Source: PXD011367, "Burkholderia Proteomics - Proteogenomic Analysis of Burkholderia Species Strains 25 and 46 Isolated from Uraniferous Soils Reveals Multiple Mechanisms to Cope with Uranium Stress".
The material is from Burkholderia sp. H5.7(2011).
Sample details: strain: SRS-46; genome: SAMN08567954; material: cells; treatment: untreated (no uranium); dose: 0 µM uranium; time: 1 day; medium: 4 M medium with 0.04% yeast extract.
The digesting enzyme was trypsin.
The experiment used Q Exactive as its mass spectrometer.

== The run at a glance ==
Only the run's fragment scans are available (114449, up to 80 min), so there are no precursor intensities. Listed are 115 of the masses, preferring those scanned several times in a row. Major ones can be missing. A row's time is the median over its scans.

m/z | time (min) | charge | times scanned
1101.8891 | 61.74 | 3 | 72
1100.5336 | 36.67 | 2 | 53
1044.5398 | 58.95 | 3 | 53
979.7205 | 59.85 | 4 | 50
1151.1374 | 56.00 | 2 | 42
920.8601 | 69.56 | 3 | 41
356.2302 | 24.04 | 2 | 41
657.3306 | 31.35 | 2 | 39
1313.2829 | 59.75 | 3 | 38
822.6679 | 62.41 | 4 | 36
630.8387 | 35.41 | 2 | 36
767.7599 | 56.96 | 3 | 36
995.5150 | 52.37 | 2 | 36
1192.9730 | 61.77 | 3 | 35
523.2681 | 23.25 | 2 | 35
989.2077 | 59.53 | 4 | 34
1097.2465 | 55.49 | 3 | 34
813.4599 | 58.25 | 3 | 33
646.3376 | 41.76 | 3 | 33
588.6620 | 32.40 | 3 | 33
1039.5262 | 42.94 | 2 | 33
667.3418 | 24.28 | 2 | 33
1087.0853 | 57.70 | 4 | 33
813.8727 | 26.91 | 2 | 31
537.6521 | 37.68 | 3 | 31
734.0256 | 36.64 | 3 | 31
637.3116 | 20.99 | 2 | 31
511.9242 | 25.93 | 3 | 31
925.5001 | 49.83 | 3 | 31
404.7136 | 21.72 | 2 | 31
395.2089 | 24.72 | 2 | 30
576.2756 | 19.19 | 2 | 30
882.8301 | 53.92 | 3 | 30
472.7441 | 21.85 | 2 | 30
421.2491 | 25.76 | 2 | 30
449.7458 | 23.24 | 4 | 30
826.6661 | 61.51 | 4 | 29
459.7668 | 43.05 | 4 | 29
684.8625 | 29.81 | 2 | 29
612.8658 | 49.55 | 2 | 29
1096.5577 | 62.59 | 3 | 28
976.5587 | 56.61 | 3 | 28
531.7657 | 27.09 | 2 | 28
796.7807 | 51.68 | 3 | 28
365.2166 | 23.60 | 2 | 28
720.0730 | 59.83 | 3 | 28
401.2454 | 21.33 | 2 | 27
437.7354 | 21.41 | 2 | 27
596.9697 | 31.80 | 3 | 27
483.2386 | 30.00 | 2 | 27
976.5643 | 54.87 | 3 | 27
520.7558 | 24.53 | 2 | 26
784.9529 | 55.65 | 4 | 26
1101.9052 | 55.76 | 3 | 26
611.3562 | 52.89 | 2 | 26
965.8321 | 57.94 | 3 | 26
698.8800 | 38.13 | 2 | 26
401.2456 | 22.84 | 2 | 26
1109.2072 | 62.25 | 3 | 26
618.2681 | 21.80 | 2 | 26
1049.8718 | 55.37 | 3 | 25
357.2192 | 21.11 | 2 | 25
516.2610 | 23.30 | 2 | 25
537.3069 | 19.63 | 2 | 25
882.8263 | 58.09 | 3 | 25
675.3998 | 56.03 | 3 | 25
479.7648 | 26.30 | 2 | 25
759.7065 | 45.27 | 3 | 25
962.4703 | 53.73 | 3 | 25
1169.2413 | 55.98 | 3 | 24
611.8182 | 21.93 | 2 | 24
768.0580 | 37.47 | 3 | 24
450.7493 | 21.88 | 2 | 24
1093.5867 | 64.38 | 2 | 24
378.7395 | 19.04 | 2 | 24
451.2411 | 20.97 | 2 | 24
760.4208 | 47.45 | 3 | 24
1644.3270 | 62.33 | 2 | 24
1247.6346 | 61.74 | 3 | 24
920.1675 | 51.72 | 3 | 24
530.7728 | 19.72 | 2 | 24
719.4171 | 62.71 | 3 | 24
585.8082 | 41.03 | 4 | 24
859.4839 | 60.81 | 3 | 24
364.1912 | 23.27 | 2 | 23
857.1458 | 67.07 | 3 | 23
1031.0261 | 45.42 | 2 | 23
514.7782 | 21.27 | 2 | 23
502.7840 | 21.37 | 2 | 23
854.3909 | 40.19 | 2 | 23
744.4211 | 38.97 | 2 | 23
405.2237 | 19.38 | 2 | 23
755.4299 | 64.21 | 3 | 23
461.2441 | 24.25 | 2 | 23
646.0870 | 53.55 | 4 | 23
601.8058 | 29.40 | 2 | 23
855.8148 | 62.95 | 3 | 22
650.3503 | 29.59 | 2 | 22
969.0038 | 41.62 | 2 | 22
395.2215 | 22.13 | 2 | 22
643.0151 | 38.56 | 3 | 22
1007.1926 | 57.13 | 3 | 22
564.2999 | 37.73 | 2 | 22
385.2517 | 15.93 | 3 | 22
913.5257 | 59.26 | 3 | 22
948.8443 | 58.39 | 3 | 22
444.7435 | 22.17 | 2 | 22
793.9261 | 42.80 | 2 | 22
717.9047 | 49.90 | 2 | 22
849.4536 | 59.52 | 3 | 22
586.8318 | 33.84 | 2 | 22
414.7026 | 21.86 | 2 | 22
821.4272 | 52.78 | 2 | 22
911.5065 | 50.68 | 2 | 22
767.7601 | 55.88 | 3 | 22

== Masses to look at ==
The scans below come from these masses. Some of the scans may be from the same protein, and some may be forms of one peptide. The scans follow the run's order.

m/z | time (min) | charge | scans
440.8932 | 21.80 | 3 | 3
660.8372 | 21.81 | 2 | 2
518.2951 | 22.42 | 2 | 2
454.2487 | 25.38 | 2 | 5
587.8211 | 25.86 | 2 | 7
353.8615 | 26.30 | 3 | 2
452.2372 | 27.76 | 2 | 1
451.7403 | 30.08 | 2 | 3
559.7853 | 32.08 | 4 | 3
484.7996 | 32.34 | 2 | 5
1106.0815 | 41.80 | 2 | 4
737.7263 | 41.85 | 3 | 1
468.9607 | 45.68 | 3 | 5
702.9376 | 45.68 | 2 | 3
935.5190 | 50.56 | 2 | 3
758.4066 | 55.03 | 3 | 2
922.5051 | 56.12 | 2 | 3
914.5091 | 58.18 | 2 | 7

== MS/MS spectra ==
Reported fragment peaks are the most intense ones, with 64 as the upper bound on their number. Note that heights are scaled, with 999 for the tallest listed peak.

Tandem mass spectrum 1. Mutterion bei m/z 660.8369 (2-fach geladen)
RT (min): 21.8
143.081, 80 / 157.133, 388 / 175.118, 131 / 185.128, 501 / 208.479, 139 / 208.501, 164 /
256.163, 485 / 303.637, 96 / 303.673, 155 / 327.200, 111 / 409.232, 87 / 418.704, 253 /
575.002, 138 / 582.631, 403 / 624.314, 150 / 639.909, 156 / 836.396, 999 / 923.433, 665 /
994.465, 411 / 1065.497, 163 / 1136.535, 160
Annotation: 175.118 [y1], 409.232 [y3], 624.314 [y5], 836.396 [y7], 418.704 [y7^2+], 923.433 [y8], 994.465 [y9], 1065.497 [y10], 1136.535 [y11], 185.128 [b2], 256.163 [b3], 327.200 [b4], 157.133 [a2], 143.081 [internal AA]
Putative IDs:
1. ALAAASPDQSPHR - 99%
From: Phosphoenolpyruvate carboxylase (ppc, A0AAW3MUV0, Burkholderia ubonensis)

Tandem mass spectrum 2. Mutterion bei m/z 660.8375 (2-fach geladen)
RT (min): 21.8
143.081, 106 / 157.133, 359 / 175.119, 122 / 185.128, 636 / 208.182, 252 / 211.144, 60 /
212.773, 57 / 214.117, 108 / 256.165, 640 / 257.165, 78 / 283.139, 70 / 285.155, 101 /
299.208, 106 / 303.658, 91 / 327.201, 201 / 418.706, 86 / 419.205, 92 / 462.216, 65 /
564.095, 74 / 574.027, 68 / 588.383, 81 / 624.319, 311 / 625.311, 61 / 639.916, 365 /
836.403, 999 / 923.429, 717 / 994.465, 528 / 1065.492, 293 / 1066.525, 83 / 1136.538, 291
The same precursor as scan 1 and at about the same time. The peaks in common include that scan's y1, y5, y7, y7^2+, y8, y9, y10 and y11.
Annotation: 175.119 [y1], 624.319 [y5], 836.403 [y7], 418.706 [y7^2+], 923.429 [y8], 462.216 [y8^2+], 994.465 [y9], 1065.492 [y10], 1136.538 [y11], 625.311 [y12^2+], 185.128 [b2], 256.165 [b3], 327.201 [b4], 157.133 [a2], 299.208 [a4], 143.081 [internal AA], 214.117 [internal AAA], 419.205 [y7^2+ isotope]
Putative IDs:
1. ALAAASPDQSPHR - 99%
From: Phosphoenolpyruvate carboxylase (ppc, A0AAW3MUV0, Burkholderia ubonensis)

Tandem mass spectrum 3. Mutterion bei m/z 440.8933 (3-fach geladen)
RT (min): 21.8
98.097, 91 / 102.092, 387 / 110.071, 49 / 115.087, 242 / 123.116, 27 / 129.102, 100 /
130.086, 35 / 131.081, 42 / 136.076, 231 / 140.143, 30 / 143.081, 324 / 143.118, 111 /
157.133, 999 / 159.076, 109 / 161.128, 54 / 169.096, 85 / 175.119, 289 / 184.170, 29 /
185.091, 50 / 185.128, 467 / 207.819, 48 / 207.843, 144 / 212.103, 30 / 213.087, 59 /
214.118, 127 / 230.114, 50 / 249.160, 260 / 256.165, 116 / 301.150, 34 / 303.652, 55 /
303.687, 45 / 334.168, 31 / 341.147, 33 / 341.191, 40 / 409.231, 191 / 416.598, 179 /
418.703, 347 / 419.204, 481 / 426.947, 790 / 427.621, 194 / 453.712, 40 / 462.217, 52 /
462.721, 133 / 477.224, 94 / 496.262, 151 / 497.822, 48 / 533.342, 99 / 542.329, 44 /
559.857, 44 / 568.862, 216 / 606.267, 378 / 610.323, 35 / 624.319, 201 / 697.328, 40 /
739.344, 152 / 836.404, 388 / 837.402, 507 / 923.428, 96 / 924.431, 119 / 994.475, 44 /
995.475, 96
The same neutral mass as scan 1, at another charge and at about the same time. Shared peaks include that scan's b3, y1, y3, y5, y7, y7^2+, y8 and y9.
Annotation: 175.119 [y1], 409.231 [y3], 496.262 [y4], 624.319 [y5], 739.344 [y6], 836.404 [y7], 418.703 [y7^2+], 923.428 [y8], 462.217 [y8^2+], 994.475 [y9], 185.128 [b2], 256.165 [b3], 453.712 [y8-NH3^2+], 157.133 [a2], 212.103 [internal AAS-H2O], 214.118 [internal AAA], 230.114 [internal AAS], 301.150 [internal AAAS], 341.147 [internal PDQ], 110.071 [imm(H)]
Putative IDs:
1. ALAAASPDQSPHR - 99%
From: Phosphoenolpyruvate carboxylase (ppc, A0AAW3MUV0, Burkholderia ubonensis)

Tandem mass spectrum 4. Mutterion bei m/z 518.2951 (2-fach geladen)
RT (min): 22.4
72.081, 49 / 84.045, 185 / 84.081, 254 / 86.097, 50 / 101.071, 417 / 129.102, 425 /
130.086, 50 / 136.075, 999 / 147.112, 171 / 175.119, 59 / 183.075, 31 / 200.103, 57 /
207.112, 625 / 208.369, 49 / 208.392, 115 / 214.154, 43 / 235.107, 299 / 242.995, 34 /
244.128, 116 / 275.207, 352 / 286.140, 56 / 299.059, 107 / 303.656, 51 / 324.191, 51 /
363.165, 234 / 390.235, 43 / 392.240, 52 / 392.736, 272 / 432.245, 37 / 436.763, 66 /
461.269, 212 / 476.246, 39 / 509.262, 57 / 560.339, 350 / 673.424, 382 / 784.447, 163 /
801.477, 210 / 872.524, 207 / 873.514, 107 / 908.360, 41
Annotation: 147.112 [y1], 275.207 [y2], 390.235 [y3], 461.269 [y4], 560.339 [y5], 673.424 [y6], 801.477 [y7], 872.524 [y8], 436.763 [y8^2+], 235.107 [b2], 363.165 [b3], 476.246 [b4], 129.102 [y1-H2O], 130.086 [y1-NH3], 784.447 [y7-NH3], 392.240 [y7-H2O^2+], 392.736 [y7-NH3^2+], 207.112 [a2], 200.103 [internal AQ], 244.128 [internal DK], 286.140 [internal VAD], 72.081 [imm(V)], 84.045 [imm(Q-NH3)], 84.081 [imm(K-NH3)], 86.097 [imm(L/I)], 101.071 [imm(Q)], 136.075 [imm(Y)]
Putative IDs:
1. YAQLVADKK - 99%
From: Phosphoenolpyruvate carboxylase (ppc, A0AAW3MUV0, Burkholderia ubonensis)

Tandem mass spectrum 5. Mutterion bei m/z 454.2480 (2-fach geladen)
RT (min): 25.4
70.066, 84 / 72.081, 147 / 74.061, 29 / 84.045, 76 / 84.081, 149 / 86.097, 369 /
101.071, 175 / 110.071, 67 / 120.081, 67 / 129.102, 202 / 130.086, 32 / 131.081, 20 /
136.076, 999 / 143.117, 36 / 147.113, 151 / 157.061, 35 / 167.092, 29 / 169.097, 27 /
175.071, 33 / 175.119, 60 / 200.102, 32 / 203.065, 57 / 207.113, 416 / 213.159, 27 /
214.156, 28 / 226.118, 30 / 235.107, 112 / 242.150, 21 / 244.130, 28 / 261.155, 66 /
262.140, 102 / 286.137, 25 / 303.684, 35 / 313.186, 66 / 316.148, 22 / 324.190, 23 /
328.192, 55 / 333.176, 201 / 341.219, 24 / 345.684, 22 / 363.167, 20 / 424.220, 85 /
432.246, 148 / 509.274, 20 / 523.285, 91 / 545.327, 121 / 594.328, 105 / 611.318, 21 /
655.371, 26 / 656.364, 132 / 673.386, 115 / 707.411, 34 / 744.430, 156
Relative to scan 4, this peptide measures about 128.09 Da lighter. Recurring here: that scan's b2, b3 and y1. Moved by the same mass: that scan's y3 to 262.140 (y2 here), y4 to 333.176 (y3 here), y5 to 432.246 (y4 here), y6 to 545.327 (y5 here), y7 to 673.386 (y6 here).
Annotation: 147.113 [y1], 262.140 [y2], 333.176 [y3], 432.246 [y4], 545.327 [y5], 673.386 [y6], 744.430 [y7], 235.107 [b2], 363.167 [b3], 129.102 [y1-H2O], 130.086 [y1-NH3], 244.130 [y2-H2O], 316.148 [y3-NH3], 655.371 [y6-H2O], 656.364 [y6-NH3], 328.192 [y6-H2O^2+], 207.113 [a2], 200.102 [internal AQ], 213.159 [internal LV], 214.156 [internal QL-CO], 242.150 [internal QL], 286.137 [internal VAD], 313.186 [internal AQL], 341.219 [internal QLV], 72.081 [imm(V)], 84.045 [imm(Q-NH3)], 84.081 [imm(K-NH3)], 86.097 [imm(L/I)], 101.071 [imm(Q)], 136.076 [imm(Y)]
Putative IDs:
1. YAQLVADK - 99%
From: Phosphoenolpyruvate carboxylase (ppc, A0AAW3MUV0, Burkholderia ubonensis)
Another precursor seems to contribute: SDLAVYNK/2 at m/z 455.24, with 203.065 [b2], 261.155 [y2], 424.220 [y3], 523.285 [y4], 594.328 [y5], 707.411 [y6]

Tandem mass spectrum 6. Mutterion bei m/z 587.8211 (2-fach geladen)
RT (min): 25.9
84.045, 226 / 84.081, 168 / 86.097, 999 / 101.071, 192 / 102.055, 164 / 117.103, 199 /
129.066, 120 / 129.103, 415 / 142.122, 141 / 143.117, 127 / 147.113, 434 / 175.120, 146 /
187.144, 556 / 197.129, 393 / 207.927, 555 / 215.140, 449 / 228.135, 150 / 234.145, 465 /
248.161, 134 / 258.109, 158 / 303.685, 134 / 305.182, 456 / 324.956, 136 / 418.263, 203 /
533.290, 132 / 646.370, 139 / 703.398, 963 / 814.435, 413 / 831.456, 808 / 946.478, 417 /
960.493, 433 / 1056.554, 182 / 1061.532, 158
Annotation: 147.113 [y1], 234.145 [y2], 305.182 [y3], 418.263 [y4], 646.370 [y6], 703.398 [y7], 831.456 [y8], 960.493 [y9], 1061.532 [y10], 215.140 [b2], 129.103 [y1-H2O], 814.435 [y8-NH3], 197.129 [b2-H2O], 187.144 [a2], 258.109 [internal EQ], 84.045 [imm(E-H2O)], 84.081 [imm(K-NH3)], 86.097 [imm(L/I)], 101.071 [imm(Q)], 102.055 [imm(E)]
Putative IDs:
1. LTEQGEVIASK - 99%
From: Phosphoenolpyruvate carboxylase (ppc, A0AAW3MUV0, Burkholderia ubonensis)

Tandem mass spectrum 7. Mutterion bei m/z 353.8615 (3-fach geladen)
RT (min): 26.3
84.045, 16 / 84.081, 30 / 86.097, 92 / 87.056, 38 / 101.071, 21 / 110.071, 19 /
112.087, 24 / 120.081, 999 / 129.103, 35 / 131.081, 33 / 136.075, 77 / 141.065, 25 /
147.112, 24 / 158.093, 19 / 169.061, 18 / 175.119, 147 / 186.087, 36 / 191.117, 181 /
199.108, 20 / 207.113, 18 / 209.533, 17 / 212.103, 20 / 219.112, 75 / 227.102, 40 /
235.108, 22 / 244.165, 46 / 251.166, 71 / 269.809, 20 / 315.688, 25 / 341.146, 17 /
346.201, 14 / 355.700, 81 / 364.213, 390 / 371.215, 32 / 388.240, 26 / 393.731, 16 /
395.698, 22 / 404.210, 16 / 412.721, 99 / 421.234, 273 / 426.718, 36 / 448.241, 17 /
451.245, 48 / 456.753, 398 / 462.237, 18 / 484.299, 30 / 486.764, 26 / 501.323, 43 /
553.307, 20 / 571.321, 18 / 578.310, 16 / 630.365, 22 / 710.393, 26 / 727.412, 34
Annotation: 175.119 [y1], 388.240 [y3], 501.323 [y4], 251.166 [y4^2+], 630.365 [y5], 315.688 [y5^2+], 727.412 [y6], 364.213 [y6^2+], 421.234 [y7^2+], 456.753 [y8^2+], 219.112 [b2], 158.093 [y1-NH3], 371.215 [y3-NH3], 484.299 [y4-NH3], 710.393 [y6-NH3], 355.700 [y6-NH3^2+], 412.721 [y7-NH3^2+], 448.241 [y8-NH3^2+], 191.117 [a2], 186.087 [internal AN], 199.108 [internal PE-CO], 212.103 [internal NP], 227.102 [internal PE], 341.146 [internal NPE], 553.307 [internal PEIGR], 84.045 [imm(E-H2O)], 86.097 [imm(L/I)], 87.056 [imm(N)], 112.087 [imm(R-NH3)], 120.081 [imm(F)]
Putative IDs:
1. FANPEIGRR - 99%
From: Phosphoenolpyruvate carboxylase (ppc, A0AAW3MUV0, Burkholderia ubonensis)

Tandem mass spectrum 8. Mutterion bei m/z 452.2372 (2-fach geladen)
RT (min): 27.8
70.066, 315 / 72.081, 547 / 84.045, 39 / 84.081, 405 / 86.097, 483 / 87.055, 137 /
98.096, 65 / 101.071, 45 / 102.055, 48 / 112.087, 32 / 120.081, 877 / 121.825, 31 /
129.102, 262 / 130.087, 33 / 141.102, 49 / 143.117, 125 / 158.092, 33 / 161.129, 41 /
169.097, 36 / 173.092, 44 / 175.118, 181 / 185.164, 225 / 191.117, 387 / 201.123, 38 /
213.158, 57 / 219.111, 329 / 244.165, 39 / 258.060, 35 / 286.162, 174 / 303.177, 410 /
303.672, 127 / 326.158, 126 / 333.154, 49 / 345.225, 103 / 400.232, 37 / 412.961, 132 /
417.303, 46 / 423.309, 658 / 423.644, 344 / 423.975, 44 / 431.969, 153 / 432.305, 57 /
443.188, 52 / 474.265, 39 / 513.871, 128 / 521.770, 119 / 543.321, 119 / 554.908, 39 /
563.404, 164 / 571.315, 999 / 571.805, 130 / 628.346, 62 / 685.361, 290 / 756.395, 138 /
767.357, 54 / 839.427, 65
Compared with scan 7, this peptide measures about 156.10 Da lighter. The peaks in common include that scan's b2 and y1. Moved by the same mass, divided by the ion's charge: scan 7's y4 to 345.225 (y3 here), y5 to 474.265 (y4 here), y6 to 571.315 (y5 here), y6^2+ to 286.162 (y5^2+ here).
Annotation: 175.118 [y1], 345.225 [y3], 474.265 [y4], 571.315 [y5], 286.162 [y5^2+], 685.361 [y6], 756.395 [y7], 219.111 [b2], 333.154 [b3], 158.092 [y1-NH3], 191.117 [a2], 70.066 [imm(P)], 84.045 [imm(E-H2O)], 86.097 [imm(L/I)], 87.055 [imm(N)], 102.055 [imm(E)], 112.087 [imm(R-NH3)], 120.081 [imm(F)]
Putative IDs:
1. FANPEIGR - 99%
From: Phosphoenolpyruvate carboxylase (ppc, A0AAW3MUV0, Burkholderia ubonensis)

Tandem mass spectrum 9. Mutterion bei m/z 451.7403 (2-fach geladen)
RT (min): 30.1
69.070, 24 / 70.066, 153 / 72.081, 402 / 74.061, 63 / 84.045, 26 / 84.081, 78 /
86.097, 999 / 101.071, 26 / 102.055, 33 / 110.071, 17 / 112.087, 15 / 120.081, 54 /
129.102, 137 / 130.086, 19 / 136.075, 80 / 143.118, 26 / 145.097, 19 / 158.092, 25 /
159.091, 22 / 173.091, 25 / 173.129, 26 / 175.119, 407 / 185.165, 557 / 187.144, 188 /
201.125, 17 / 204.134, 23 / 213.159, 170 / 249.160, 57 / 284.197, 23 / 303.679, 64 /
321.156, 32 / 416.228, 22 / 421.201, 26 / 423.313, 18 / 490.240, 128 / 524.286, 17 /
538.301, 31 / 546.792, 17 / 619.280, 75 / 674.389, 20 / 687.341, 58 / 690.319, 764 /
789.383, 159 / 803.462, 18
Annotation: 175.119 [y1], 490.240 [y3], 619.280 [y4], 690.319 [y5], 789.383 [y6], 213.159 [b2], 284.197 [b3], 158.092 [y1-NH3], 185.165 [a2], 72.081 [imm(V)], 84.045 [imm(E-H2O)], 86.097 [imm(L/I)], 102.055 [imm(E)], 112.087 [imm(R-NH3)], 159.091 [imm(W)]
Putative IDs:
1. IVAEWER - 98%
From: Phosphoenolpyruvate carboxylase (ppc, A0AAW3MUV0, Burkholderia ubonensis)

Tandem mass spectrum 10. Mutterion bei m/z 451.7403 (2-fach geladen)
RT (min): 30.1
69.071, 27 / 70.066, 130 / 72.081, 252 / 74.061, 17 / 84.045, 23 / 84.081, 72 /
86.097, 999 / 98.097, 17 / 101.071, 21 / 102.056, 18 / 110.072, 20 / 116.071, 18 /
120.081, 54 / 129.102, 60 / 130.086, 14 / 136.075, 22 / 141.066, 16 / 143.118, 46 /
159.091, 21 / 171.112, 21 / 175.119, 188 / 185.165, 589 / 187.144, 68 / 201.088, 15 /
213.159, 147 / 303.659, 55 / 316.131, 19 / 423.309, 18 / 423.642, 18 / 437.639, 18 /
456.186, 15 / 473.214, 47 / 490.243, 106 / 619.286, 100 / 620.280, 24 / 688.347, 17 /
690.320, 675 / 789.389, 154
Same precursor as scan 9 and at about the same time. Shared peaks include that scan's b2, y1, y3, y4, y5 and y6.
Annotation: 175.119 [y1], 490.243 [y3], 619.286 [y4], 690.320 [y5], 789.389 [y6], 213.159 [b2], 473.214 [y3-NH3], 185.165 [a2], 143.118 [internal VA-CO], 171.112 [internal VA], 201.088 [internal AE], 316.131 [internal EW], 72.081 [imm(V)], 84.045 [imm(E-H2O)], 86.097 [imm(L/I)], 102.056 [imm(E)], 159.091 [imm(W)]
Putative IDs:
1. IVAEWER - 99%
From: Phosphoenolpyruvate carboxylase (ppc, A0AAW3MUV0, Burkholderia ubonensis)

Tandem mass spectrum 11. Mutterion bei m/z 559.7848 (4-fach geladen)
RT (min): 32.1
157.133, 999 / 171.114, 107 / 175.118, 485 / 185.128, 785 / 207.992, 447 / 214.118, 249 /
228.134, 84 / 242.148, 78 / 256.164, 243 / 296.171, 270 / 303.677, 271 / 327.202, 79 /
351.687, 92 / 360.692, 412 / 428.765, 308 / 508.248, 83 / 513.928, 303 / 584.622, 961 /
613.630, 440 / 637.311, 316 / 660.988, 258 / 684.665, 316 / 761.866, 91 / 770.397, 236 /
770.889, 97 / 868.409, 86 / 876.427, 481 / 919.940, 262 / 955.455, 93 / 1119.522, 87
Against scan 2, this peptide measures about 915.45 Da heavier. Recurring here: that scan's b2, b3, b4 and y1. Moved by the same mass, divided by the ion's charge: scan 2's y7^2+ to 876.427 (y14^2+ here), y8^2+ to 919.940 (y15^2+ here).
Annotation: 175.118 [y1], 296.171 [y4^2+], 360.692 [y5^2+], 770.397 [y12^2+], 513.928 [y12^3+], 876.427 [y14^2+], 584.622 [y14^3+], 919.940 [y15^2+], 613.630 [y15^3+], 955.455 [y16^2+], 637.311 [y16^3+], 660.988 [y17^3+], 684.665 [y18^3+], 185.128 [b2], 256.164 [b3], 327.202 [b4], 351.687 [y5-H2O^2+], 761.866 [y12-NH3^2+], 157.133 [a2], 214.118 [internal AAA]
Putative IDs:
1. ALAAASPDQSPHRVDEPYRR - 90%
From: Phosphoenolpyruvate carboxylase (ppc, A0AAW3MUV0, Burkholderia ubonensis)

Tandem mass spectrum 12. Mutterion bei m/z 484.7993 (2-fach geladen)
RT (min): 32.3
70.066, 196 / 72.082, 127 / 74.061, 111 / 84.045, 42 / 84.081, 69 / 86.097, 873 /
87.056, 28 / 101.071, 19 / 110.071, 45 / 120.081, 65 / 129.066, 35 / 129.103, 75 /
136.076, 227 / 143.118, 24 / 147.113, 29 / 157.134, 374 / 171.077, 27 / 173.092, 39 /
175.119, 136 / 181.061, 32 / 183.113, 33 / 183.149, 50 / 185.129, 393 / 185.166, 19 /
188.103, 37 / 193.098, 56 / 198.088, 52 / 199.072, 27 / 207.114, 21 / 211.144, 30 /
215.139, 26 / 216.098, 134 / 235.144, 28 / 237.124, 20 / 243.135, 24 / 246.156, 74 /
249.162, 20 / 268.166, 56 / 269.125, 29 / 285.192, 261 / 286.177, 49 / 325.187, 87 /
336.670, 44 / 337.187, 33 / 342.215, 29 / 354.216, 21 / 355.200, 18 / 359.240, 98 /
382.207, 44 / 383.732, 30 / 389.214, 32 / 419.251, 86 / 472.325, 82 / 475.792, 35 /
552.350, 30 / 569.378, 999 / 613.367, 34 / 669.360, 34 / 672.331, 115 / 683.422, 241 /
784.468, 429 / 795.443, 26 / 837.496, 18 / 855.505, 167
Annotation: 175.119 [y1], 246.156 [y2], 359.240 [y3], 472.325 [y4], 569.378 [y5], 285.192 [y5^2+], 683.422 [y6], 342.215 [y6^2+], 784.468 [y7], 855.505 [y8], 185.129 [b2], 286.177 [b3], 552.350 [y5-NH3], 383.732 [y7-H2O^2+], 837.496 [y8-H2O], 419.251 [y8-H2O^2+], 268.166 [b3-H2O], 382.207 [b4-H2O], 157.134 [a2], 475.792 [p-H2O^2+], 173.092 [internal AT], 183.149 [internal PL-CO], 188.103 [internal TN-CO], 198.088 [internal TN-H2O], 211.144 [internal PL], 216.098 [internal TN], 325.187 [internal NPL], 70.066 [imm(P)], 74.061 [imm(T)], 86.097 [imm(L/I)], 87.056 [imm(N)]
Putative IDs:
1. LATNPLLAR - 99%
From: Phosphoenolpyruvate carboxylase (ppc, A0AAW3MUV0, Burkholderia ubonensis)

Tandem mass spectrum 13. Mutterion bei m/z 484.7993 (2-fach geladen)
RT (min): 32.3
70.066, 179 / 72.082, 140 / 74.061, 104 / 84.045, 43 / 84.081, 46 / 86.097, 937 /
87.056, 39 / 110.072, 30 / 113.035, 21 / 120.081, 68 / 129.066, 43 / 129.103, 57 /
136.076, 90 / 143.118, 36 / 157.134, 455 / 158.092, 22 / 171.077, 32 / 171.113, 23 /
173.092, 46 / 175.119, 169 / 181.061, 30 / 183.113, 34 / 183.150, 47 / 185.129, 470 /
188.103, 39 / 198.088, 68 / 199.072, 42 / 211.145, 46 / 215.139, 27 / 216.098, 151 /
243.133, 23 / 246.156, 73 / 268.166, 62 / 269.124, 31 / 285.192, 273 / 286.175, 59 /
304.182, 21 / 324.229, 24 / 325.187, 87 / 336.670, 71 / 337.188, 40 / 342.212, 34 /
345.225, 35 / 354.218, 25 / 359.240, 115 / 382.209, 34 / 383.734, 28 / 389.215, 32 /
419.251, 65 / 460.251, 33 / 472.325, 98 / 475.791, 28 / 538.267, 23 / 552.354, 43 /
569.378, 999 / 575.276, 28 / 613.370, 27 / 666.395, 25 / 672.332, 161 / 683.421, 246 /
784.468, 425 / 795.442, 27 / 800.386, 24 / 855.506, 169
The same precursor as scan 12 and at about the same time. Shared peaks include scan 12's y3, y4, y5, y5^2+, y6, y6^2+, y7 and y8.
Annotation: 175.119 [y1], 246.156 [y2], 359.240 [y3], 472.325 [y4], 569.378 [y5], 285.192 [y5^2+], 683.421 [y6], 342.212 [y6^2+], 784.468 [y7], 855.506 [y8], 185.129 [b2], 286.175 [b3], 158.092 [y1-NH3], 552.354 [y5-NH3], 666.395 [y6-NH3], 383.734 [y7-H2O^2+], 419.251 [y8-H2O^2+], 268.166 [b3-H2O], 382.209 [b4-H2O], 157.134 [a2], 475.791 [p-H2O^2+], 173.092 [internal AT], 183.150 [internal PL-CO], 188.103 [internal TN-CO], 198.088 [internal TN-H2O], 211.145 [internal PL], 216.098 [internal TN], 324.229 [internal PLL], 325.187 [internal NPL], 70.066 [imm(P)], 74.061 [imm(T)], 86.097 [imm(L/I)], 87.056 [imm(N)]
Putative IDs:
1. LATNPLLAR - 99%
From: Phosphoenolpyruvate carboxylase (ppc, A0AAW3MUV0, Burkholderia ubonensis)

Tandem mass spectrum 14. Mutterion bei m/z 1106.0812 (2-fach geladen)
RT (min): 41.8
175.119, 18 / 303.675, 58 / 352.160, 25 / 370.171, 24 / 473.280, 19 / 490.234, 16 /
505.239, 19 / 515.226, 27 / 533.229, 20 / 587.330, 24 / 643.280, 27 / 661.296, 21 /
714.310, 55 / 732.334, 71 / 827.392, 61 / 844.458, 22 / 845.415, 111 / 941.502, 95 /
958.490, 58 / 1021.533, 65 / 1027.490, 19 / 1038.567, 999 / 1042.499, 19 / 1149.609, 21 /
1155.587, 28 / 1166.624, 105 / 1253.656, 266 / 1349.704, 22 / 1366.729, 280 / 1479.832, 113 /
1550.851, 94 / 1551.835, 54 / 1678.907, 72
Annotation: 175.119 [y1], 473.280 [y4], 587.330 [y5], 844.458 [y8], 941.502 [y9], 1038.567 [y10], 1166.624 [y11], 1253.656 [y12], 1366.729 [y13], 1479.832 [y14], 1550.851 [y15], 1678.907 [y16], 370.171 [b5], 533.229 [b6], 661.296 [b7], 732.334 [b8], 845.415 [b9], 958.490 [b10], 1021.533 [y10-NH3], 1149.609 [y11-NH3], 352.160 [b5-H2O], 515.226 [b6-H2O], 643.280 [b7-H2O], 714.310 [b8-H2O], 827.392 [b9-H2O], 1155.587 [b12-H2O], 1349.704 [b14-H2O], 505.239 [a6]
Putative IDs:
1. GGGPTYQAILSQPPGTVNGQIR - 99%
From: Phosphoenolpyruvate carboxylase (ppc, A0AAW3MUV0, Burkholderia ubonensis)

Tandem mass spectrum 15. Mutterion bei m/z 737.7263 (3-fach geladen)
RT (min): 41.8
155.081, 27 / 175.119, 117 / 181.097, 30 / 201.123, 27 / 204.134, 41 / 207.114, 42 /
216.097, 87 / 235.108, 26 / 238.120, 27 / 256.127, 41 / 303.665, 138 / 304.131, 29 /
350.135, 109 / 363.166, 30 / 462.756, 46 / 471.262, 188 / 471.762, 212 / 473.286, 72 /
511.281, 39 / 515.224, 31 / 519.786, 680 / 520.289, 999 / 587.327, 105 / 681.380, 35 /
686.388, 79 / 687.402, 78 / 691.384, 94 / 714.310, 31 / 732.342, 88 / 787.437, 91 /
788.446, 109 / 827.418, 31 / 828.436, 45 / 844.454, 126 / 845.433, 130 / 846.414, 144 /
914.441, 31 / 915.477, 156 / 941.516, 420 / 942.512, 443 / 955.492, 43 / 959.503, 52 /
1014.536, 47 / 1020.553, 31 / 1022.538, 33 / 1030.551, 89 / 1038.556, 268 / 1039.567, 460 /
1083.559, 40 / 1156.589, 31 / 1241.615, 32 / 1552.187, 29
The same neutral mass as scan 14, at another charge and at about the same time. Recurring here: scan 14's b8, y1, y4, y5, y8, y9 and y10.
Annotation: 175.119 [y1], 473.286 [y4], 587.327 [y5], 686.388 [y6], 787.437 [y7], 844.454 [y8], 941.516 [y9], 471.262 [y9^2+], 1038.556 [y10], 519.786 [y10^2+], 1020.553 [y19^2+], 732.342 [b8], 462.756 [y9-NH3^2+], 511.281 [y10-NH3^2+], 515.224 [b6-H2O], 714.310 [b8-H2O], 827.418 [b9-H2O], 238.120 [internal GPT-H2O], 256.127 [internal GPT], 363.166 [internal YQA], 471.762 [y9^2+ isotope], 942.512 [y9 isotope]
Putative IDs:
1. GGGPTYQAILSQPPGTVNGQIR - 90%
From: Phosphoenolpyruvate carboxylase (ppc, A0AAW3MUV0, Burkholderia ubonensis)

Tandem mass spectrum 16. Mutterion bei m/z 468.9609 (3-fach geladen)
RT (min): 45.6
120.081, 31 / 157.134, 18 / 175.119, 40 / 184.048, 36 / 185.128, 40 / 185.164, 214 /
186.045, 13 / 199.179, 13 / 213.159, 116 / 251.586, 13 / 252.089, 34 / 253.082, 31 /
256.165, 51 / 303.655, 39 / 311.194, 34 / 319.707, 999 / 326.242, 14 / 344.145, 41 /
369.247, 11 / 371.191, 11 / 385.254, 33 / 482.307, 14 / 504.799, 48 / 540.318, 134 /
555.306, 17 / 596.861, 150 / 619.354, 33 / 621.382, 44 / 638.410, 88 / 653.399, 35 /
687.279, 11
Annotation: 175.119 [y1], 385.254 [y3], 638.410 [y5], 319.707 [y5^2+], 504.799 [y9^2+], 540.318 [y10^2+], 596.861 [y11^2+], 653.399 [y12^2+], 213.159 [b2], 326.242 [b3], 621.382 [y5-NH3], 311.194 [y5-NH3^2+], 185.164 [a2], 157.134 [internal LA-CO], 185.128 [internal LA], 256.165 [internal LAA], 369.247 [internal LLAA], 371.191 [internal ALAD]
Putative IDs:
1. VLLAALADPRPLR - 99%
From: Phosphoenolpyruvate carboxylase (ppc, A0AAW3MUV0, Burkholderia ubonensis)

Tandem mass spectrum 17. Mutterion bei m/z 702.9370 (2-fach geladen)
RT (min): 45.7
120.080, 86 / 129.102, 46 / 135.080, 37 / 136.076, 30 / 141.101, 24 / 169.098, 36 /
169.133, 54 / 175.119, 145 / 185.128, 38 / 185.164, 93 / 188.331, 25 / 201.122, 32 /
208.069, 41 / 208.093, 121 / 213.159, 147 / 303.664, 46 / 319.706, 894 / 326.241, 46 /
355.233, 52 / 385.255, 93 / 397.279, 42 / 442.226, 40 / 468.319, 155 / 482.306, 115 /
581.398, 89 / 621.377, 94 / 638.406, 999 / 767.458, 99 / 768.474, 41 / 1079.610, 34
The same neutral mass as scan 16, at another charge and at about the same time. Recurring here: scan 16's b2, b3, y1, y3 and y5.
Annotation: 175.119 [y1], 385.255 [y3], 638.406 [y5], 1079.610 [y10], 213.159 [b2], 326.241 [b3], 397.279 [b4], 468.319 [b5], 581.398 [b6], 767.458 [b8], 621.377 [y5-NH3], 185.164 [a2], 185.128 [internal LA]
Putative IDs:
1. VLLAALADPRPLR - 99%
From: Phosphoenolpyruvate carboxylase (ppc, A0AAW3MUV0, Burkholderia ubonensis)

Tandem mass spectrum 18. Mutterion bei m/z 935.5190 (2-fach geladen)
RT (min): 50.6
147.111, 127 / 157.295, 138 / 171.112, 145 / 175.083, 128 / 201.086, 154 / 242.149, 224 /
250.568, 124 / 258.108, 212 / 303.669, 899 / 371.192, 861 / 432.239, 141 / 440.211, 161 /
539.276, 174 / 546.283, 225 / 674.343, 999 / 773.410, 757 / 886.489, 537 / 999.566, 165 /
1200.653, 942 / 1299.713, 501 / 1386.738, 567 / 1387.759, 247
Annotation: 147.111 [y1], 432.239 [y4], 546.283 [y5], 674.343 [y7], 773.410 [y8], 886.489 [y9], 999.566 [y10], 1200.653 [y12], 1299.713 [y13], 1386.738 [y14], 171.112 [b2], 242.149 [b3], 371.192 [b4], 201.086 [internal AE], 258.108 [internal GAE]
Putative IDs:
1. LGAELSVSNLLVGANDAVK - 99%
From: Phosphoenolpyruvate carboxylase (ppc, A0AAW3MUV0, Burkholderia ubonensis)

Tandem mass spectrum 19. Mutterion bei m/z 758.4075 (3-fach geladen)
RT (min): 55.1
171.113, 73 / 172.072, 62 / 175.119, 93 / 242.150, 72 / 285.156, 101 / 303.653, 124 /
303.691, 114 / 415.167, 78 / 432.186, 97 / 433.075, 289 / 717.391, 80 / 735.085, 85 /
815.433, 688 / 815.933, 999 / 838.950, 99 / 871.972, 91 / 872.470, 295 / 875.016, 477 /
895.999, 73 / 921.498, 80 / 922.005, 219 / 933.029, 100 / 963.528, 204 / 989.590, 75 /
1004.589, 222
Annotation: 175.119 [y1], 717.391 [y6], 815.433 [y14^2+], 871.972 [y15^2+], 921.498 [y16^2+], 172.072 [b2], 285.156 [b3], 432.186 [b4], 415.167 [b4-NH3], 815.933 [y14^2+ isotope]
Putative IDs:
1. NGLM(ox)VIPLFETIPDLRDASR - 90%
From: Phosphoenolpyruvate carboxylase (ppc, A0AAW3MUV0, Burkholderia ubonensis)

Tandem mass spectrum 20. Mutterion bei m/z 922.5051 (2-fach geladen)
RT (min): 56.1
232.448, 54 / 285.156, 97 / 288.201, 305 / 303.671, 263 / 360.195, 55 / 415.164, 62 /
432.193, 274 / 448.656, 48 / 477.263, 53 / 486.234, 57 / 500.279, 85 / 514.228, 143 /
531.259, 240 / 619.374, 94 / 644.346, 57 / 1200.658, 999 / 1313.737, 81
Annotation: 288.201 [y2], 500.279 [y4], 1200.658 [y10], 1313.737 [y11], 285.156 [b3], 432.193 [b4], 531.259 [b5], 644.346 [b6], 415.164 [b4-NH3], 514.228 [b5-NH3], 360.195 [internal LM(ox)V]
Putative IDs:
1. NGLM(ox)VIPLFETIPDLR - 90%
From: Phosphoenolpyruvate carboxylase (ppc, A0AAW3MUV0, Burkholderia ubonensis)

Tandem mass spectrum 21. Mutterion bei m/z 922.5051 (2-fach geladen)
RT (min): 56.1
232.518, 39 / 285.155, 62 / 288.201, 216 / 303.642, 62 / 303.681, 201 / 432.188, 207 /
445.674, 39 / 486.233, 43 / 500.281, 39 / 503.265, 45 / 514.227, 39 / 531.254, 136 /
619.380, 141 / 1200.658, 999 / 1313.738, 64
Same precursor as scan 20 and at about the same time. Recurring here: scan 20's b3, b4, b5, y2, y4, y10 and y11.
Annotation: 288.201 [y2], 500.281 [y4], 1200.658 [y10], 1313.738 [y11], 285.155 [b3], 432.188 [b4], 531.254 [b5], 514.227 [b5-NH3], 503.265 [a5]
Putative IDs:
1. NGLM(ox)VIPLFETIPDLR - 90%
From: Phosphoenolpyruvate carboxylase (ppc, A0AAW3MUV0, Burkholderia ubonensis)

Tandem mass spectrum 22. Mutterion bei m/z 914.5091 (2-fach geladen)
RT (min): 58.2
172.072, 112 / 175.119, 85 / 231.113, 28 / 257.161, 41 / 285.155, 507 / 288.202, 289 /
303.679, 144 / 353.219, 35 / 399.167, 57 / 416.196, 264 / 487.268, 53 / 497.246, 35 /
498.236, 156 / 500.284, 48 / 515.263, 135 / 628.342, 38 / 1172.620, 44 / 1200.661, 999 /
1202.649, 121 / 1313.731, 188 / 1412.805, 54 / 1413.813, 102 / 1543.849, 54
Compared with scan 20, the neutral mass is about 15.99 Da lighter. Recurring here: scan 20's b3, y2, y4, y10 and y11. Shifted by that mass: that scan's b4 to 416.196, b5 to 515.263, b6 to 628.342.
Annotation: 175.119 [y1], 288.202 [y2], 500.284 [y4], 1200.661 [y10], 1313.731 [y11], 1412.805 [y12], 1543.849 [y13], 172.072 [b2], 285.155 [b3], 416.196 [b4], 515.263 [b5], 628.342 [b6], 399.167 [b4-NH3], 498.236 [b5-NH3], 257.161 [a3], 487.268 [a5]
Putative IDs:
1. NGLMVIPLFETIPDLR - 99%
From: Phosphoenolpyruvate carboxylase (ppc, A0AAW3MUV0, Burkholderia ubonensis)

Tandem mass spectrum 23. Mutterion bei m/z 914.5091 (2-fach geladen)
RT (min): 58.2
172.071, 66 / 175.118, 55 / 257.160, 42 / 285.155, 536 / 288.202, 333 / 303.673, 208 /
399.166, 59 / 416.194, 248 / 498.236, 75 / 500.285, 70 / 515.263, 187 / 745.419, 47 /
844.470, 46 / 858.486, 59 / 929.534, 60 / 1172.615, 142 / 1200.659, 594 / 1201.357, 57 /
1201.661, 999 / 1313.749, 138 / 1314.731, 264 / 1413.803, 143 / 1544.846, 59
Same precursor as scan 22 and at about the same time. The peaks in common include scan 22's b3, b4, b5, y1, y2, y4, y10 and y11.
Annotation: 175.118 [y1], 288.202 [y2], 500.285 [y4], 1200.659 [y10], 1313.749 [y11], 172.071 [b2], 285.155 [b3], 416.194 [b4], 515.263 [b5], 399.166 [b4-NH3], 498.236 [b5-NH3], 257.160 [a3]
Putative IDs:
1. NGLMVIPLFETIPDLR - 99%
From: Phosphoenolpyruvate carboxylase (ppc, A0AAW3MUV0, Burkholderia ubonensis)

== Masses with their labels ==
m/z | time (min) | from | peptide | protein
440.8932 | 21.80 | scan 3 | ALAAASPDQSPHR | ppc
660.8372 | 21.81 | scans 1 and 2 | ALAAASPDQSPHR | ppc
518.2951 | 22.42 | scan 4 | YAQLVADKK | ppc
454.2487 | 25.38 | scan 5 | YAQLVADK | ppc
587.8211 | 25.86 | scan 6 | LTEQGEVIASK | ppc
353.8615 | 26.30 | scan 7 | FANPEIGRR | ppc
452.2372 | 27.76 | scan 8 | FANPEIGR | ppc
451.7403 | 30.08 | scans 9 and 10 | IVAEWER | ppc
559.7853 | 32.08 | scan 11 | ALAAASPDQSPHRVDEPYRR | ppc
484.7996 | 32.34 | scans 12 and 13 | LATNPLLAR | ppc
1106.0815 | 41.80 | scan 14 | GGGPTYQAILSQPPGTVNGQIR | ppc
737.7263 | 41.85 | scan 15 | GGGPTYQAILSQPPGTVNGQIR | ppc
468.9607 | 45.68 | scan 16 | VLLAALADPRPLR | ppc
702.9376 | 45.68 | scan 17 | VLLAALADPRPLR | ppc
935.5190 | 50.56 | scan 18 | LGAELSVSNLLVGANDAVK | ppc
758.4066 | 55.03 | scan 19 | NGLM(ox)VIPLFETIPDLRDASR | ppc
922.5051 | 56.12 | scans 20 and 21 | NGLM(ox)VIPLFETIPDLR | ppc
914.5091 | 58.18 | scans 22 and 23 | NGLMVIPLFETIPDLR | ppc

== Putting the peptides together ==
- Scans 1, 2, 3, 4, 5, 6, 7, 8, 9, 10, 11, 12, 13, 14, 15, 16, 17, 18, 19, 20, 21, 22 and 23: 14 peptides of Phosphoenolpyruvate carboxylase (ppc, A0AAW3MUV0, Burkholderia ubonensis). These scans cover residues 362-400, 523-535, 612-631, 706-747, 915-923, 932-938 and 953-961 of its 1012 residues.